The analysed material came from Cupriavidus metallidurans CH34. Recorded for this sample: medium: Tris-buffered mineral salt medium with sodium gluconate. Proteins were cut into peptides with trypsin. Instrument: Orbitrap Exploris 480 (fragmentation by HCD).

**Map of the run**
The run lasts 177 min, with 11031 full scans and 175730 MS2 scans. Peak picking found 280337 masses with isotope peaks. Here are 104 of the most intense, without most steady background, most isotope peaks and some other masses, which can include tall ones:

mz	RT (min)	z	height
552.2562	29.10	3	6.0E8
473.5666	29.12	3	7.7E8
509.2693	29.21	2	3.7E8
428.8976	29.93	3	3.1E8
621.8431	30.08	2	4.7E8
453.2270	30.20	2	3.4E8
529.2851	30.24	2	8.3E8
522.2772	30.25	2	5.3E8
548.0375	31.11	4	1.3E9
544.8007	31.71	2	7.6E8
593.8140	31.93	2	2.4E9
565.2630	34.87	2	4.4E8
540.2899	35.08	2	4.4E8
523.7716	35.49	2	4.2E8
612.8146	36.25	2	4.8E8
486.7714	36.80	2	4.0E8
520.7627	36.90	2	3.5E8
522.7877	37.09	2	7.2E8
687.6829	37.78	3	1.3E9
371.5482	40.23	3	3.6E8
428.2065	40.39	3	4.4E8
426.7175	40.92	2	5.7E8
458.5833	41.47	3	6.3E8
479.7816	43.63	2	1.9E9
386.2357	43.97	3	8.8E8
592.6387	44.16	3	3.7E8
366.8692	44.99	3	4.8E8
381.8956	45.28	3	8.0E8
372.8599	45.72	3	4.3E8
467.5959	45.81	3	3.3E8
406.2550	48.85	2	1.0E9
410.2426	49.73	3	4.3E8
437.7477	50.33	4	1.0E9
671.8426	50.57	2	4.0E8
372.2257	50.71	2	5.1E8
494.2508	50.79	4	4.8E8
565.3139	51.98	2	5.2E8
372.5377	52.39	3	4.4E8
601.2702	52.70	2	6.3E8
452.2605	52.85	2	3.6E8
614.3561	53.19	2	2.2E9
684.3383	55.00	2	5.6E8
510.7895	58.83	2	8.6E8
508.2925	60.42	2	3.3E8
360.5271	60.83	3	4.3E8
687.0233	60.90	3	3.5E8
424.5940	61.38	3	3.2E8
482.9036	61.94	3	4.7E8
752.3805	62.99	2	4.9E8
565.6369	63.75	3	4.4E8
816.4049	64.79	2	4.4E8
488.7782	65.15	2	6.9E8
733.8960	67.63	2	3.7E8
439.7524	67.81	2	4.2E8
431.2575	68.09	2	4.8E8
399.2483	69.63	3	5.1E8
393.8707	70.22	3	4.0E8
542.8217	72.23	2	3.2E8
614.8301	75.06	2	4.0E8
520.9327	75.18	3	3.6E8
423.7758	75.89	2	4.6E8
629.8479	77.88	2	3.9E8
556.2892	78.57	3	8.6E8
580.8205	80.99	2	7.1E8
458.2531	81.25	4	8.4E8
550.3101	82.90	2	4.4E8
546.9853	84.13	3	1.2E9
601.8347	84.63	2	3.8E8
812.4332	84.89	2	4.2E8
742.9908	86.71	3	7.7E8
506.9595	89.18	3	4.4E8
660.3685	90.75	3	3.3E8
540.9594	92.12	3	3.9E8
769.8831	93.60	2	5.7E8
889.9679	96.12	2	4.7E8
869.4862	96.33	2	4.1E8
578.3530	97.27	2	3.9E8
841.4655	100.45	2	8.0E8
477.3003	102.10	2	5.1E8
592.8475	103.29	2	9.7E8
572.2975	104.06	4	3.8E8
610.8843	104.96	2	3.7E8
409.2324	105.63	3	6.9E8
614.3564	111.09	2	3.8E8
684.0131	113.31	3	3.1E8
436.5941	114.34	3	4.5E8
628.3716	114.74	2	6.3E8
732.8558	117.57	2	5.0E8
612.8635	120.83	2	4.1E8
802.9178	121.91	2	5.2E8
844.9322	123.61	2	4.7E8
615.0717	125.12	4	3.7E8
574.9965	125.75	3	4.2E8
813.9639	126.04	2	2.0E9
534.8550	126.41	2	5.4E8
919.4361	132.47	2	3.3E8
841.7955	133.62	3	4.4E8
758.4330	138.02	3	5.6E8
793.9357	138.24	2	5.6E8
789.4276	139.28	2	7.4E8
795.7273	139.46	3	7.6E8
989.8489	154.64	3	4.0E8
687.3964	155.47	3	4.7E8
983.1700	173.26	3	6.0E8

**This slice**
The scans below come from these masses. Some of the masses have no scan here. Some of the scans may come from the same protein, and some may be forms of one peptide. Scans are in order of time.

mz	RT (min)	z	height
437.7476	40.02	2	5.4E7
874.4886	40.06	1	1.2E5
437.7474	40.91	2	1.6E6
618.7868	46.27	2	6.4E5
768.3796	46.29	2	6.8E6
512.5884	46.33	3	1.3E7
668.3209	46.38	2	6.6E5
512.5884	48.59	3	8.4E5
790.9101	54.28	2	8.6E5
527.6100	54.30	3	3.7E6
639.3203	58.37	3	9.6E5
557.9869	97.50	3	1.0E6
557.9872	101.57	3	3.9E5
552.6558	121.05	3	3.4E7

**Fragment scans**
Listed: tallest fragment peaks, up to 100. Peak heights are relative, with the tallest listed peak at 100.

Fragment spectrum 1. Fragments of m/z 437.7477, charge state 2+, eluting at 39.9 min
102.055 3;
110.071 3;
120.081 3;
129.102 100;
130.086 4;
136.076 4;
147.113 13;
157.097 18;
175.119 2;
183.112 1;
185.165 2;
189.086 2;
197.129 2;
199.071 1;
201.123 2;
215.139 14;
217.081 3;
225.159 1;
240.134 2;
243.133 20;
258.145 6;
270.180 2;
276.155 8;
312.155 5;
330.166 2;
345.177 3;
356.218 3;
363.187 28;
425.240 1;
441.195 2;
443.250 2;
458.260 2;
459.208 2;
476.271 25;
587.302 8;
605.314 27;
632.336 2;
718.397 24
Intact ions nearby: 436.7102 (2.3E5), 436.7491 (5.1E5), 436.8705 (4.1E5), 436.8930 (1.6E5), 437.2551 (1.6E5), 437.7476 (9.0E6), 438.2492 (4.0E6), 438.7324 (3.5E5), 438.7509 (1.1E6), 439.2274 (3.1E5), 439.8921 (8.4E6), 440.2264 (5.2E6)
Interpretation: GVIEISEK, probability 99%
Source protein: DUF2147 domain-containing protein (Rmet_3075, Q1LIS9)
Ion assignments:
a2+ 129.102
y3+ 363.187
y5+ 605.314
y4+ 476.271
y6+ 718.397
int. IE 243.133
b2+ 157.097
int. IE-CO 215.139
y1+ 147.113
y5-H2O+ 587.302
y2+ 276.155
y2-H2O+ 258.145
int. EIS-H2O 312.155
y1-NH3+ 130.086
imm(E) 102.055
int. SE 217.081
y3-H2O+ 345.177
int. IEI 356.218
b3+ 270.180
int. EIS 330.166
int. IS 201.123
int. IEIS 443.250
int. EISE 459.208
y4-H2O+ 458.260
int. SE-CO 189.086
int. SE-H2O 199.071
int. IS-H2O 183.112

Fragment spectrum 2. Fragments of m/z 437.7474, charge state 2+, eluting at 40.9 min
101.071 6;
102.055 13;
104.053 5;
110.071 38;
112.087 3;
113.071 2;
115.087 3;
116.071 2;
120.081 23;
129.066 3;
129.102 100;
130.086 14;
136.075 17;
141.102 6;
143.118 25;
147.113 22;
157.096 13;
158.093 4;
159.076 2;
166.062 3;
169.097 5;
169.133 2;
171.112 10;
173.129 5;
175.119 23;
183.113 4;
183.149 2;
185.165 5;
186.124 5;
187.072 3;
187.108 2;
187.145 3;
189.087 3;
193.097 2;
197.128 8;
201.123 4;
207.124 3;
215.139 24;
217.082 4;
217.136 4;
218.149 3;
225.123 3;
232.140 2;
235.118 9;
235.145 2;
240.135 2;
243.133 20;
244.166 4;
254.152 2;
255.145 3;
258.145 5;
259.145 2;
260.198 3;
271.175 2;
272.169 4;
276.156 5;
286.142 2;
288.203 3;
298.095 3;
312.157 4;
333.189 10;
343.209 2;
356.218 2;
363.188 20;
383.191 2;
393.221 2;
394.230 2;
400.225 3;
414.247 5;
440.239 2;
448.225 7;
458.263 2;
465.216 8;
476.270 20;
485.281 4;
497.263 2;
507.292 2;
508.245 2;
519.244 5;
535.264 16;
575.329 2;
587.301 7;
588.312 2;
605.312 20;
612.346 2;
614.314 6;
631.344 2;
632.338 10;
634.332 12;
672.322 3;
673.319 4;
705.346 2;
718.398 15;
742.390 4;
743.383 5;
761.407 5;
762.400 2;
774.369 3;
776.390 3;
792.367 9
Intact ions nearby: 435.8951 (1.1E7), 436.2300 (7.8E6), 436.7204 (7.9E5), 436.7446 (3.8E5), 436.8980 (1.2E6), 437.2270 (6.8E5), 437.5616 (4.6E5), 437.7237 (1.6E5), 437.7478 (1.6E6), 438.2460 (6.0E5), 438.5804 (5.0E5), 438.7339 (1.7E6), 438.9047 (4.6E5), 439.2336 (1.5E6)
The same precursor as scan 1. The peaks in common include that scan's b2+, y1+, y2+, y3+, y4+, y5+ and y6+.
Interpretation: GVIEISEK, probability 99%
Source protein: DUF2147 domain-containing protein (Rmet_3075, Q1LIS9)
Ion assignments:
a2+ 129.102
y1+ 147.113
y4+ 476.270
y5+ 605.312
y3+ 363.188
y6+ 718.398
y1-NH3+ 130.086
imm(E) 102.055
b2+ 157.096
y5-H2O+ 587.301
y2+ 276.156
y2-H2O+ 258.145
y4-H2O+ 458.263
int. IEI 356.218

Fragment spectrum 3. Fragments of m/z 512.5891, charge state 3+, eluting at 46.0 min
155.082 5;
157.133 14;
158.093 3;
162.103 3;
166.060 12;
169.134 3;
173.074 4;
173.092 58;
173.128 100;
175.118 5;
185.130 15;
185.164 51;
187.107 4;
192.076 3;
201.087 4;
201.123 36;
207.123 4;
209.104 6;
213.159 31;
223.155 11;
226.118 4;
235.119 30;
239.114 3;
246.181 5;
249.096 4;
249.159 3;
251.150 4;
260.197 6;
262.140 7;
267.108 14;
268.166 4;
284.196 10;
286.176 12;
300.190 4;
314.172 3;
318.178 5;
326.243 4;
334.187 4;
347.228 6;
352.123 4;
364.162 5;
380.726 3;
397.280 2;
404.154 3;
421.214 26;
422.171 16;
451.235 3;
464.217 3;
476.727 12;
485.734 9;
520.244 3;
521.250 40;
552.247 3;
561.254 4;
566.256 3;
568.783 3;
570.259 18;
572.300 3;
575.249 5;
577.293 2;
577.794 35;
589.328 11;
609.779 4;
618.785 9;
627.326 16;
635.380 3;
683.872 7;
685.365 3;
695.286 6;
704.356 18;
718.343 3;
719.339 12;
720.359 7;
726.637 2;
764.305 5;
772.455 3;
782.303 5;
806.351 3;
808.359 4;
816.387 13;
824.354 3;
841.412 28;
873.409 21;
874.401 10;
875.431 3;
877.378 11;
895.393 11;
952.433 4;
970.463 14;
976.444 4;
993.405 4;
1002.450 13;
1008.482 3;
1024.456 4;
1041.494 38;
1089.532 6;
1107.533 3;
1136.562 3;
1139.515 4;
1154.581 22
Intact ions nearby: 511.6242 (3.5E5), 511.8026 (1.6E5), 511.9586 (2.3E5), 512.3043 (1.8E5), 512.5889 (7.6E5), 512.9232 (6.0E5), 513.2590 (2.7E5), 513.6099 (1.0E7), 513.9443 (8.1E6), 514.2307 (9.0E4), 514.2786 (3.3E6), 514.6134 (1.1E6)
Interpretation: SLVPHEGPPTVC[Carbamidomethyl]DK, probability 99%
Source protein: DUF2147 domain-containing protein (Rmet_3075, Q1LIS9)
Ion assignments:
a2+ 173.128
b2+ 201.123
y8+ 873.409
y10++ 570.259
y3+ 422.171
y7+ 816.387
y9+ 1002.450
y6+ 719.339
y11++ 618.785
y2+ 262.140
b7+ 720.359
int. PHE 364.162
y10-H2O++ 561.254
y10+ 1139.515
int. VPH 334.187
y11-H2O++ 609.779
b3+ 300.190
y3-H2O+ 404.154

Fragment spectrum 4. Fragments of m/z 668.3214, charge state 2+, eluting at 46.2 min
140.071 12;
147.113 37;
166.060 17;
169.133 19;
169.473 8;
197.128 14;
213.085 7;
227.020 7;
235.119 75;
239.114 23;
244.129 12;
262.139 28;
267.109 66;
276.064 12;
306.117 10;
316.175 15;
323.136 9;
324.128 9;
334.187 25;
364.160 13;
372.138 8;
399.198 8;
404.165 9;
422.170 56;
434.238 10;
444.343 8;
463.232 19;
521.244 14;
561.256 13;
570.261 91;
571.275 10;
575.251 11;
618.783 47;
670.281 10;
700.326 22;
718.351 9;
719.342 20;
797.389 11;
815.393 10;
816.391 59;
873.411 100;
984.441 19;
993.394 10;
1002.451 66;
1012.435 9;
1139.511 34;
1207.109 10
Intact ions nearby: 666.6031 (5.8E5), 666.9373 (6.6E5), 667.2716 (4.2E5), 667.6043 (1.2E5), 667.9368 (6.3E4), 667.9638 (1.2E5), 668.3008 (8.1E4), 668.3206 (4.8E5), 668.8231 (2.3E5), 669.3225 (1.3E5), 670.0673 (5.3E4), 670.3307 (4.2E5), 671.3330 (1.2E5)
Compared with scan 3, the neutral mass is about 200.12 Da lighter. The peaks in common include scan 3's y3+, y6+, y7+, y8+, y9+, y10+, y10++ and y11++.
Interpretation: VPHEGPPTVC[Carbamidomethyl]DK, probability 99%
Source protein: DUF2147 domain-containing protein (Rmet_3075, Q1LIS9)
Ion assignments:
y8+ 873.411
y10++ 570.261
int. PH 235.119
y9+ 1002.451
int. HE 267.109
y7+ 816.391
y3+ 422.170
y11++ 618.783
y1+ 147.113
y10+ 1139.511
y2+ 262.139
b3+ 334.187
int. HE-CO 239.114
y6+ 719.342
b4+ 463.232
a2+ 169.133
y9-H2O+ 984.441
b3-H2O+ 316.175
b2+ 197.128
int. PHE 364.160
y10-H2O++ 561.256
int. C[Carbamidomethyl]D 276.064
y2-H2O+ 244.129
b8-H2O+ 797.389
int. HEG-H2O 306.117
int. PPTVC[Carbamidomethyl]D 670.281
int. HEG 324.128
b8-H2O++ 399.198

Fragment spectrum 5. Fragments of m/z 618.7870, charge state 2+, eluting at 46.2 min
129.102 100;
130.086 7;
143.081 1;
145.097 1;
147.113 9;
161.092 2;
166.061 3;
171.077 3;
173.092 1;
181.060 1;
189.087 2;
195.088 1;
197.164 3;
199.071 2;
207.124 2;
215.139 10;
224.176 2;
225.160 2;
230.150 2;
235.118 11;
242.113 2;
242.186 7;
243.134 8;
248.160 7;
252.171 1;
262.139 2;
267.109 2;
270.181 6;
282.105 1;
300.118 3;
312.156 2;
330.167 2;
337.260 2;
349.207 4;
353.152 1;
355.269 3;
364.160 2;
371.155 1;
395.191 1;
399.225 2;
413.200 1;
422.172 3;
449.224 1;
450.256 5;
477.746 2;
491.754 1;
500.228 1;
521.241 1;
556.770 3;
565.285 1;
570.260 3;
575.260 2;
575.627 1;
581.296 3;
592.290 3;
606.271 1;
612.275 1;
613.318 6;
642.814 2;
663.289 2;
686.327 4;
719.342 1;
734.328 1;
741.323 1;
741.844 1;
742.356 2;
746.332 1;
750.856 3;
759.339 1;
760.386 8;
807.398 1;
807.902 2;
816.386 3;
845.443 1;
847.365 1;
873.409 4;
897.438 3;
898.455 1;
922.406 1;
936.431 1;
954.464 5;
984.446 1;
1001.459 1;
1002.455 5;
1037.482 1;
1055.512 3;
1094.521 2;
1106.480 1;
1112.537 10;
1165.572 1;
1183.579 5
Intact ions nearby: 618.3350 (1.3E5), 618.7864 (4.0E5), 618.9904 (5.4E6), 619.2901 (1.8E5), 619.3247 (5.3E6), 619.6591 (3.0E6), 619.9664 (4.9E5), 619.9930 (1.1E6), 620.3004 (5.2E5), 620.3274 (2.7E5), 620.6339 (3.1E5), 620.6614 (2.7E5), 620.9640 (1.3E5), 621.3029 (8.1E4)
Compared with scan 4, the neutral mass is about 99.07 Da lighter. The peaks in common include scan 4's y1+, y2+, y3+, y6+, y7+, y8+, y9+ and y10++. Shifted by that mass: scan 4's b3+ to 235.118 (b2+ here), b4+ to 364.160 (b3+ here).
Interpretation: PHEGPPTVC[Carbamidomethyl]DK, probability 99%
Source protein: DUF2147 domain-containing protein (Rmet_3075, Q1LIS9)
Ion assignments:
y1-H2O+ 129.102
b2+ 235.118
y1+ 147.113
y1-NH3+ 130.086
y9+ 1002.455
y8+ 873.409
y7+ 816.386
y3+ 422.172
y10++ 570.260
a2+ 207.124
b3+ 364.160
y2+ 262.139
y9-H2O+ 984.446
b5-H2O+ 500.228
y4+ 521.241
y6+ 719.342

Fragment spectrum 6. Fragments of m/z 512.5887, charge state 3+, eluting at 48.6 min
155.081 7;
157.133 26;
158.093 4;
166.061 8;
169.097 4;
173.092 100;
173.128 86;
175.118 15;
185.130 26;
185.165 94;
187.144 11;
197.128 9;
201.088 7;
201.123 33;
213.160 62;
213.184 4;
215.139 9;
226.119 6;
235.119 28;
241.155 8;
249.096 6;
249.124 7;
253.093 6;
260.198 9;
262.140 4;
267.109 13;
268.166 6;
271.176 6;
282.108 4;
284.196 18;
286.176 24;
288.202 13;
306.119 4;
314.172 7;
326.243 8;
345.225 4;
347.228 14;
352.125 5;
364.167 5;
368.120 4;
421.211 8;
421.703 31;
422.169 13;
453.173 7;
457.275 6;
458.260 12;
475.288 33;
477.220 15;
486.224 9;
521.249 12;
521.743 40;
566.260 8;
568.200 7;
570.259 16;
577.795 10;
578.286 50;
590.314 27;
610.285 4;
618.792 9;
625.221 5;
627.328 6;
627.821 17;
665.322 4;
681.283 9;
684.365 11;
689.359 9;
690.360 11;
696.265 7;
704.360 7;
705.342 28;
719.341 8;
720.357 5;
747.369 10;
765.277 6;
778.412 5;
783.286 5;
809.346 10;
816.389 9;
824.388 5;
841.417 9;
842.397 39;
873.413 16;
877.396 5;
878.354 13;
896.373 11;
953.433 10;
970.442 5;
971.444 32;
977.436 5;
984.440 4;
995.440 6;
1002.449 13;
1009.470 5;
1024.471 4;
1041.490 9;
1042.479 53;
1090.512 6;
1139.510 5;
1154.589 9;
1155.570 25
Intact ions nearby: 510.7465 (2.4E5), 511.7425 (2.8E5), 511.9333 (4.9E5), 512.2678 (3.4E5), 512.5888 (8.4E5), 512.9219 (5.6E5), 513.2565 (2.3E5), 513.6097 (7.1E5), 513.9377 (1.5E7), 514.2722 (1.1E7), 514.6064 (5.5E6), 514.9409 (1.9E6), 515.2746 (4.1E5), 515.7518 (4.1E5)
Same precursor as scan 3, but 3 min later. Shared peaks include scan 3's y3+, y6+, y7+, y8+, y9+, y10+, y10++ and y11++.
Interpretation: SLVPHEGPPTVC[Carbamidomethyl]DK, probability 99%
Source protein: DUF2147 domain-containing protein (Rmet_3075, Q1LIS9)
Ion assignments:
a2+ 173.128
b2+ 201.123
y10++ 570.259
y8+ 873.413
y3+ 422.169
y9+ 1002.449
y7+ 816.389
y11++ 618.792
y6+ 719.341
y10+ 1139.510
b7+ 720.357
y11-NH3++ 610.285
y2+ 262.140
y9-H2O+ 984.440

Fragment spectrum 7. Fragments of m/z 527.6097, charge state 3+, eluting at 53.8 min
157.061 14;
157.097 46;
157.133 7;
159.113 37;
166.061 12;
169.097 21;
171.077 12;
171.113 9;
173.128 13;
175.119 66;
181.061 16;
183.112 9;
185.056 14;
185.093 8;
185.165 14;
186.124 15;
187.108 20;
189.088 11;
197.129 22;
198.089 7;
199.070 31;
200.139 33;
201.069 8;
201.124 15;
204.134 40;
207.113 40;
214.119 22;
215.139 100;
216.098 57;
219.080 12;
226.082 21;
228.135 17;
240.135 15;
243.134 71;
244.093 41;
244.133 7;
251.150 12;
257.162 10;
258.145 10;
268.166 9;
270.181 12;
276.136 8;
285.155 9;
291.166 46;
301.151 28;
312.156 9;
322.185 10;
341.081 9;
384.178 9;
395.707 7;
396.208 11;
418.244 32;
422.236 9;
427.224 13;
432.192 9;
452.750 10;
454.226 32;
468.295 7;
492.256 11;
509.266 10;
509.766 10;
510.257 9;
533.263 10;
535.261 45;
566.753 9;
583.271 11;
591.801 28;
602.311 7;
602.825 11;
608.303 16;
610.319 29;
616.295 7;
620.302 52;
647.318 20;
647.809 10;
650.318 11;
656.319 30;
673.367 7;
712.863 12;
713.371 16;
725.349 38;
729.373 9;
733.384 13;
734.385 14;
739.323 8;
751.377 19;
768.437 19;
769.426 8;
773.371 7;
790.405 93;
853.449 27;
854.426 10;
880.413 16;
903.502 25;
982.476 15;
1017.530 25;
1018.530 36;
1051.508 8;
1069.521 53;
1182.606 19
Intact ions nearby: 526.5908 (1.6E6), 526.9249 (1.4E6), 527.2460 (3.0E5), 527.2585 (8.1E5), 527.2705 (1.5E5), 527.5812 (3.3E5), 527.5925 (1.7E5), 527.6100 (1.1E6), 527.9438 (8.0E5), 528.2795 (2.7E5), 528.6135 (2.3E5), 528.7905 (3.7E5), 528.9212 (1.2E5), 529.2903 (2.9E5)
Relative to scan 1, this peptide measures about 706.33 Da heavier. Recurring here: that scan's b2+ and b3+. Shifted by that mass: scan 1's y1+ to 853.449 (y8+ here), y2+ to 982.476 (y9+ here), y3+ to 1069.521 (y10+ here), y4+ to 1182.606 (y11+ here).
Interpretation: GVIEISEKDGVYSGK, probability 99%
Source protein: DUF2147 domain-containing protein (Rmet_3075, Q1LIS9)
Ion assignments:
y10+ 1069.521
y3+ 291.166
b2+ 157.097
y10++ 535.261
y2+ 204.134
y7+ 725.349
y4+ 454.226
y12++ 656.319
y6+ 610.319
y11++ 591.801
int. KDG 301.151
y8+ 853.449
y2-NH3+ 187.108
y12-H2O++ 647.318
y11+ 1182.606
y2-H2O+ 186.124
y9+ 982.476
y8++ 427.224
y13++ 712.863
b3+ 270.181
y12-NH3++ 647.809
y10-H2O+ 1051.508
Likely interfering peptide: NEMSVNIGISDKDR, charge 3, m/z 526.59; its peaks: y1+ 175.119, b2+ 244.093, y3+ 418.244, y4+ 533.263, y5+ 620.302, y6+ 733.384, y7+ 790.405, y9+ 1017.530

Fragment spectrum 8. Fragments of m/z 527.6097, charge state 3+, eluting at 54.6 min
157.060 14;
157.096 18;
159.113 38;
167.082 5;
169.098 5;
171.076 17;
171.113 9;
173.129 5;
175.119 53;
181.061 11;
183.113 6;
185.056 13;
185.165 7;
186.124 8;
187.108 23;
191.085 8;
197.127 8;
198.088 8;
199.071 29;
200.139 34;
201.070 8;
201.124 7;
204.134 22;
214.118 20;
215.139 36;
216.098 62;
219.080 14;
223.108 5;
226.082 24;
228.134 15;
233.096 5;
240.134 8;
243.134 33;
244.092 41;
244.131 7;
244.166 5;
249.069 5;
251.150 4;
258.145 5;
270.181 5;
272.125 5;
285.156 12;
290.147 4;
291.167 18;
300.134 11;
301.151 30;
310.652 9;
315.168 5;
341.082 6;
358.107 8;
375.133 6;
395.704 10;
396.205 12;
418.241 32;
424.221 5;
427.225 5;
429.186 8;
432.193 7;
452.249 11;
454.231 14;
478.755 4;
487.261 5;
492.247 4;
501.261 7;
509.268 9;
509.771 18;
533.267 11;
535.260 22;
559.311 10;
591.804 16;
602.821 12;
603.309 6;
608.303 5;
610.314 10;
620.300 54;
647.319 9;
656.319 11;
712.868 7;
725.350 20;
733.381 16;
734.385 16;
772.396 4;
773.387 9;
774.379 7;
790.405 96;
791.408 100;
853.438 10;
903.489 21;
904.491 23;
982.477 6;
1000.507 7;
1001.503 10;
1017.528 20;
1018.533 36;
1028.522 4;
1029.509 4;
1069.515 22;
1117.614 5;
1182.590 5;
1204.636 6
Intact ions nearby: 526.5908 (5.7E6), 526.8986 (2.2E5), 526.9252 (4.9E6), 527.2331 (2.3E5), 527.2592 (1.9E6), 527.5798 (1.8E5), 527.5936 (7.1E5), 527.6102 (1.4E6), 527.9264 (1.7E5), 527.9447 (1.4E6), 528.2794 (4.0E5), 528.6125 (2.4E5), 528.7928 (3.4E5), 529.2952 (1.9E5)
The same precursor as scan 7. The peaks in common include scan 7's y8++, y9+, y10+, y10++, y11+, y11++, y12++ and y13++.
Interpretation: GVIEISEKDGVYSGK, probability 99%
Source protein: DUF2147 domain-containing protein (Rmet_3075, Q1LIS9)
Ion assignments:
y2-NH3+ 187.108
y2+ 204.134
y10+ 1069.515
y10++ 535.260
y7+ 725.350
b2+ 157.096
y3+ 291.167
y11++ 591.804
y4+ 454.231
y12++ 656.319
y8+ 853.438
y6+ 610.314
y12-H2O++ 647.319
y2-H2O+ 186.124
y13++ 712.868
y9+ 982.477
y8++ 427.225
y11+ 1182.590
b3+ 270.181
b10+ 1028.522
Likely interfering peptide: NEMSVNIGISDKDR, charge 3, m/z 526.59; its peaks: y1+ 175.119, b2+ 244.092, y2+ 290.147, b3+ 375.133, y3+ 418.241, y4+ 533.267, y5+ 620.300, y6+ 733.381, y7+ 790.405, y8+ 903.489, y9+ 1017.528

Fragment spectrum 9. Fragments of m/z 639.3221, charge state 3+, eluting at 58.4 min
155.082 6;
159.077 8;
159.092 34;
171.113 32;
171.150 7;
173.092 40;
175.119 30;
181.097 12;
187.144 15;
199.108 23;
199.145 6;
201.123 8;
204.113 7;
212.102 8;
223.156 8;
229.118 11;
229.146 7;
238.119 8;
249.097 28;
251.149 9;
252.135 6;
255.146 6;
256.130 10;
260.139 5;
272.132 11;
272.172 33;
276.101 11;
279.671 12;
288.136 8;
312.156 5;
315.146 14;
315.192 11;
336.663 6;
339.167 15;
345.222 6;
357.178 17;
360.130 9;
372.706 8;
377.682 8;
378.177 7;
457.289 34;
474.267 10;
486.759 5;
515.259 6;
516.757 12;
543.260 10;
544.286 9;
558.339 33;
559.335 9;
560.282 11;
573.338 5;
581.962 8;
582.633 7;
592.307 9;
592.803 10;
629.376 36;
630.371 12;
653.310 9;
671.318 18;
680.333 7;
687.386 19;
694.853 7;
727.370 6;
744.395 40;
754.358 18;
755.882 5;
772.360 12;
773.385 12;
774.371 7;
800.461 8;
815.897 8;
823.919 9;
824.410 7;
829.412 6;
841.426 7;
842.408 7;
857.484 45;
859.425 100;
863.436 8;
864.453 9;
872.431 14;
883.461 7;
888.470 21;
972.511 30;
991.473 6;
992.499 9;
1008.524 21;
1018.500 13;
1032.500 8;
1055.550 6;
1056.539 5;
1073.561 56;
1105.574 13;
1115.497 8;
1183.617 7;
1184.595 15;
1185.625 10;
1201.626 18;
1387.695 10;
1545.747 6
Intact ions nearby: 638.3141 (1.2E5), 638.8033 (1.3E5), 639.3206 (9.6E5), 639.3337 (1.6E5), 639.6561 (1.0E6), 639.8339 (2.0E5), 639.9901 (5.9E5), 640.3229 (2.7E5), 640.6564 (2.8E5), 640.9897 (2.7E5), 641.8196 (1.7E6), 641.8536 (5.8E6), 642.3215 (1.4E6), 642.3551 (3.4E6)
Interpretation: ATPTGTWQTIDDATGKPR, probability 99%
Source protein: DUF2147 domain-containing protein (Rmet_3075, Q1LIS9)
Ion assignments:
y8+ 859.425
y10+ 1073.561
b2+ 173.092
y7+ 744.395
y6+ 629.376
imm(W) 159.092
y4+ 457.289
y2+ 272.172
y5+ 558.339
int. TP-CO 171.113
y9+ 972.511
y1+ 175.119
int. TP 199.108
y11+ 1201.626
int. PTGTWQ 671.318
int. TPTG 357.178
y11-NH3+ 1184.595
y16++ 872.431
int. WQ 315.146
y5++ 279.671
y14++ 773.385
int. TP-H2O 181.097
int. ID 229.118
y6++ 315.192
int. PTG 256.130
y11-NH3++ 592.803
y12+ 1387.695
int. PTGTW 543.260
y15++ 823.919
y11-H2O++ 592.307
int. PTG-H2O 238.119
int. TW 288.136
int. ID-CO 201.123
y16-H2O++ 863.436
y7++ 372.706
y16+++ 581.962
int. TG 159.077
y11-H2O+ 1183.617
y8-H2O+ 841.426
y8-NH3+ 842.408
y4++ 229.146
y2-NH3+ 255.146
y7-NH3+ 727.370
y10-H2O+ 1055.550
b3-H2O+ 252.135
b2-H2O+ 155.082
y14+ 1545.747
y9++ 486.759
y10-NH3+ 1056.539
int. TW-CO 260.139

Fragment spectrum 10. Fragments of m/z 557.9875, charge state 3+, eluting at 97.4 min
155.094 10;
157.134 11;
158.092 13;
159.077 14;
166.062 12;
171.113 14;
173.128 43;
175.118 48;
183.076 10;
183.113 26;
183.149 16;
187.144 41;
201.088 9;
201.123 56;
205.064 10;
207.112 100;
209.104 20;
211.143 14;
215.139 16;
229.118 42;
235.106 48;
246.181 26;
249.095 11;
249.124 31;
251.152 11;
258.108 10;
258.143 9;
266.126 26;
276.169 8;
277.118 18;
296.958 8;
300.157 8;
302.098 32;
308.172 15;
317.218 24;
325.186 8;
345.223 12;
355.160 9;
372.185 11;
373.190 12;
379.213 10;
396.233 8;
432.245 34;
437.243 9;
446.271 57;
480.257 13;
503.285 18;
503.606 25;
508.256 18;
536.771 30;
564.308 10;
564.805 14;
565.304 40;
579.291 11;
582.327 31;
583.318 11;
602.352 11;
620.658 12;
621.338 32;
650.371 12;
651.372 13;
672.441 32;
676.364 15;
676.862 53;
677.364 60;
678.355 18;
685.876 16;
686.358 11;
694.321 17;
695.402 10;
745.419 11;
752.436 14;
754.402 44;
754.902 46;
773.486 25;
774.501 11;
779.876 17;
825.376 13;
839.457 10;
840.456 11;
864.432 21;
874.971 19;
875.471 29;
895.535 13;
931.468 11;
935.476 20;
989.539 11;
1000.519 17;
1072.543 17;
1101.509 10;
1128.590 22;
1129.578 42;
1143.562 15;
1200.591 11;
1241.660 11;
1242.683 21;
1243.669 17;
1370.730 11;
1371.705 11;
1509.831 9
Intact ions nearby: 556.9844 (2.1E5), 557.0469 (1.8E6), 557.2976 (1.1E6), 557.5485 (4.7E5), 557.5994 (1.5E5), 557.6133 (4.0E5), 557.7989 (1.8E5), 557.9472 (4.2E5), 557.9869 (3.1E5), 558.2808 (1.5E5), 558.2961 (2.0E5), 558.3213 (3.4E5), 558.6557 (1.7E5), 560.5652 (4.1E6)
Interpretation: KDQPIIGM[Oxidation]TLLTGLR, probability 99%
Source protein: DUF2147 domain-containing protein (Rmet_3075, Q1LIS9)
Ion assignments:
y4+ 446.271
y1+ 175.118
b5-NH3+ 565.304
y6+ 672.441
b5+ 582.327
y7+ 773.486
b9+ 1000.519
b7+ 752.436
y1-NH3+ 158.092
y3+ 345.223
b3+ 372.185
y11++ 602.352
b6+ 695.402
b5-H2O+ 564.308
b3-NH3+ 355.160

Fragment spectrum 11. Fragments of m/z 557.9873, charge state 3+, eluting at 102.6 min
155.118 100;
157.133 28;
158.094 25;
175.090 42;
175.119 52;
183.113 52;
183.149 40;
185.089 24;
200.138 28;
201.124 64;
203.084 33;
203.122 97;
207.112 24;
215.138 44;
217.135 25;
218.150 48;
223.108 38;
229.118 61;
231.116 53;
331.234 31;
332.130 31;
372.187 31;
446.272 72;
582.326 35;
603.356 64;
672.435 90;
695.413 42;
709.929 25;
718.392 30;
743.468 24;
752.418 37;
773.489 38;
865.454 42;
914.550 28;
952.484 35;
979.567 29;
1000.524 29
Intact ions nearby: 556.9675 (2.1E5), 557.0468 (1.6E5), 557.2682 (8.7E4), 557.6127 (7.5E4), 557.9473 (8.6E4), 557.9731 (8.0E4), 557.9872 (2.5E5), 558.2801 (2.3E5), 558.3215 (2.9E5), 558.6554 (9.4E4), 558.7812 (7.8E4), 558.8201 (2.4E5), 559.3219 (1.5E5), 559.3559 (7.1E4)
The same precursor as scan 10, but 5 min later. The peaks in common include that scan's b3+, b5+, b6+, b9+, y1+, y4+, y6+ and y7+.
Interpretation: KDQPIIGM[Oxidation]TLLTGLR, probability 99%
Source protein: DUF2147 domain-containing protein (Rmet_3075, Q1LIS9)
Ion assignments:
y6+ 672.435
y4+ 446.272
y1+ 175.119
b6+ 695.413
y7+ 773.489
b7+ 752.418
b5+ 582.326
b3+ 372.187
b9+ 1000.524
y1-NH3+ 158.094

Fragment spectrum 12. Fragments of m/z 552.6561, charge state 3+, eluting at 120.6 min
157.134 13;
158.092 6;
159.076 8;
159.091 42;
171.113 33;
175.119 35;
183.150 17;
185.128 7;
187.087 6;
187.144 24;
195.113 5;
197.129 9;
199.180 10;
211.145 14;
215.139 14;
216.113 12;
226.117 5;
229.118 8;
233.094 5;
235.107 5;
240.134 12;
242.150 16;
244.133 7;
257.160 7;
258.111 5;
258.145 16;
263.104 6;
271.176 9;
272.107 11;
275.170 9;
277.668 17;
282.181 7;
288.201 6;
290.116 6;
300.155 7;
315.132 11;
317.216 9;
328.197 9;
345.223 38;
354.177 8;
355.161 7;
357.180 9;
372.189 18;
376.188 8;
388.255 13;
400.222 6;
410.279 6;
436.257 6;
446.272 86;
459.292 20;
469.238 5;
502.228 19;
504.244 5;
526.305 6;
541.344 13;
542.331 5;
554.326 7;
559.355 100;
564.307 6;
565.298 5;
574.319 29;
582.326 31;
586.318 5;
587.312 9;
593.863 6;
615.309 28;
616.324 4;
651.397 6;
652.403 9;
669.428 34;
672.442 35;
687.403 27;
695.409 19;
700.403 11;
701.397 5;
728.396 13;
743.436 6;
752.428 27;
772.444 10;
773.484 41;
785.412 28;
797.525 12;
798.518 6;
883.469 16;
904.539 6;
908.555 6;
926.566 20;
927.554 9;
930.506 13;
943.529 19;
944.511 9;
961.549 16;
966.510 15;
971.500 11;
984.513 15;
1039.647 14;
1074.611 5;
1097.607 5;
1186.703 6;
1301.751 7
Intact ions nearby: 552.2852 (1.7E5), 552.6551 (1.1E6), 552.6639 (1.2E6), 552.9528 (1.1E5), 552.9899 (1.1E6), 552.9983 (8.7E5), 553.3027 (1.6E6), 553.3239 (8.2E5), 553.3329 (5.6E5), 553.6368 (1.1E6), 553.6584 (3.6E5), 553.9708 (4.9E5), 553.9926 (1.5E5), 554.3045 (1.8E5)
Relative to scan 11, this peptide measures about 15.99 Da lighter. The peaks in common include scan 11's b3+, b5+, b6+, b7+, y1+, y4+, y6+ and y7+. Shifted by that mass: that scan's b9+ to 984.513.
Interpretation: KDQPIIGMTLLTGLR, probability 99%
Source protein: DUF2147 domain-containing protein (Rmet_3075, Q1LIS9)
Ion assignments:
y5+ 559.355
y4+ 446.272
y7+ 773.484
y3+ 345.223
y6+ 672.442
y1+ 175.119
int. IG 171.113
b5+ 582.326
b7+ 752.428
int. TL-CO 187.144
y9-H2O+ 943.529
b6+ 695.409
b3+ 372.189
int. PI-CO 183.150
y9+ 961.549
b8+ 883.469
b9-H2O+ 966.510
b9+ 984.513
int. PI 211.145
int. TL 215.139
y5-H2O+ 541.344
int. GMT-H2O 272.107
y2-NH3+ 271.176
y3-NH3+ 328.197
int. TL-H2O 197.129
y9-NH3+ 944.511
b3-H2O+ 354.177
int. TG 159.076
b3-NH3+ 355.161
b2+ 244.133
a5+ 554.326
y1-NH3+ 158.092
b5-H2O+ 564.307
y2+ 288.201
int. GMT 290.116
y8+ 904.539
b10+ 1097.607
y5-NH3+ 542.331
b2-H2O+ 226.117
b5-NH3+ 565.298
b4+ 469.238
int. MT 233.094
Likely interfering peptide: TRDELLGWIDAAGLK, charge 3, m/z 553.30; its peaks: y3+ 317.216, y4+ 388.255, y5+ 459.292, b4+ 502.228, y6+ 574.319, b5+ 615.309, y7+ 687.403, b6+ 728.396, b7+ 785.412, y9+ 930.506, b8+ 971.500

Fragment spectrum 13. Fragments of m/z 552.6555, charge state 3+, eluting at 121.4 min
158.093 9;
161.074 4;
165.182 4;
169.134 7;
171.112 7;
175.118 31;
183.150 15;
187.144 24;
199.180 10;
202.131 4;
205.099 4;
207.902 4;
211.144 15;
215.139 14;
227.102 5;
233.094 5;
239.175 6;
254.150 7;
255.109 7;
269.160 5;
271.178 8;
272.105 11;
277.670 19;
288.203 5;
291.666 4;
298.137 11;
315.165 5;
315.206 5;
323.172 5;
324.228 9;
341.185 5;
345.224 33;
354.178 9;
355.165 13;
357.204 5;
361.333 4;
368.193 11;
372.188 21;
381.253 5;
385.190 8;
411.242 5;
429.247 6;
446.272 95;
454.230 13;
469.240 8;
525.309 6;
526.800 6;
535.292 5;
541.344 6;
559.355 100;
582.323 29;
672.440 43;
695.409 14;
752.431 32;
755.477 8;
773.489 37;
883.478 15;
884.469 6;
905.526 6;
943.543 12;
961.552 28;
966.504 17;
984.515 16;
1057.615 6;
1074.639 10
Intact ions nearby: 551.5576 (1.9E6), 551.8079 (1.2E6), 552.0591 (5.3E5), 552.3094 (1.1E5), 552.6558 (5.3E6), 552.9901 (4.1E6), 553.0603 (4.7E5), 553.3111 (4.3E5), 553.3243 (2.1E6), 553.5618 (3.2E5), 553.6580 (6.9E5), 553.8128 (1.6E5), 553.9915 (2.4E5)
The same precursor as scan 12. Recurring here: scan 12's y1+, y2+, y3+, y4+, y5+, y6+, y7+ and y9+.
Interpretation: KDQPIIGMTLLTGLR, probability 99%
Source protein: DUF2147 domain-containing protein (Rmet_3075, Q1LIS9)
Ion assignments:
y5+ 559.355
y4+ 446.272
y6+ 672.440
y7+ 773.489
y3+ 345.224
b7+ 752.431
y1+ 175.118
b5+ 582.323
y9+ 961.552
int. TL-CO 187.144
b3+ 372.188
b9-H2O+ 966.504
b9+ 984.515
int. PI-CO 183.150
b8+ 883.478
int. PI 211.144
b6+ 695.409
int. TL 215.139
int. DQPI 454.230
b3-NH3+ 355.165
y9-H2O+ 943.543
y10+ 1074.639
y1-NH3+ 158.093
int. PII 324.228
b3-H2O+ 354.178
y2-NH3+ 271.178
b4+ 469.240
y7-H2O+ 755.477
int. IG 171.112
y4-NH3+ 429.247
y5-H2O+ 541.344
y10-NH3+ 1057.615
y2+ 288.203
int. MT 233.094
b2-NH3+ 227.102
int. MT-CO 205.099
b5++ 291.666

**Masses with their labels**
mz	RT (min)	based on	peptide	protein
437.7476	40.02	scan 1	GVIEISEK	DUF2147 domain-containing protein (Q1LIS9)
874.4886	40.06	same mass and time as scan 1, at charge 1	GVIEISEK	DUF2147 domain-containing protein (Q1LIS9)
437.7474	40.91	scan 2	GVIEISEK	DUF2147 domain-containing protein (Q1LIS9)
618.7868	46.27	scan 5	PHEGPPTVC[Carbamidomethyl]DK	DUF2147 domain-containing protein (Q1LIS9)
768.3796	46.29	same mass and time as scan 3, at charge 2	SLVPHEGPPTVC[Carbamidomethyl]DK	DUF2147 domain-containing protein (Q1LIS9)
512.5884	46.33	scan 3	SLVPHEGPPTVC[Carbamidomethyl]DK	DUF2147 domain-containing protein (Q1LIS9)
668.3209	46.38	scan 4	VPHEGPPTVC[Carbamidomethyl]DK	DUF2147 domain-containing protein (Q1LIS9)
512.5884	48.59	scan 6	SLVPHEGPPTVC[Carbamidomethyl]DK	DUF2147 domain-containing protein (Q1LIS9)
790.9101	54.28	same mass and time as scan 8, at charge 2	GVIEISEKDGVYSGK	DUF2147 domain-containing protein (Q1LIS9)
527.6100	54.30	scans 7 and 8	GVIEISEKDGVYSGK	DUF2147 domain-containing protein (Q1LIS9)
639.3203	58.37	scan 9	ATPTGTWQTIDDATGKPR	DUF2147 domain-containing protein (Q1LIS9)
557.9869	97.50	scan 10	KDQPIIGM[Oxidation]TLLTGLR	DUF2147 domain-containing protein (Q1LIS9)
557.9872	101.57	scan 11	KDQPIIGM[Oxidation]TLLTGLR	DUF2147 domain-containing protein (Q1LIS9)
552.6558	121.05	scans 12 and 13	KDQPIIGMTLLTGLR	DUF2147 domain-containing protein (Q1LIS9)

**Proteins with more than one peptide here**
- Scans 1, 2, 3, 4, 5, 6, 7, 8, 9, 10, 11, 12 and 13: 7 peptides of DUF2147 domain-containing protein (Rmet_3075, Q1LIS9). These scans cover residues 29-61, 65-78 and 84-98 of its 153 residues.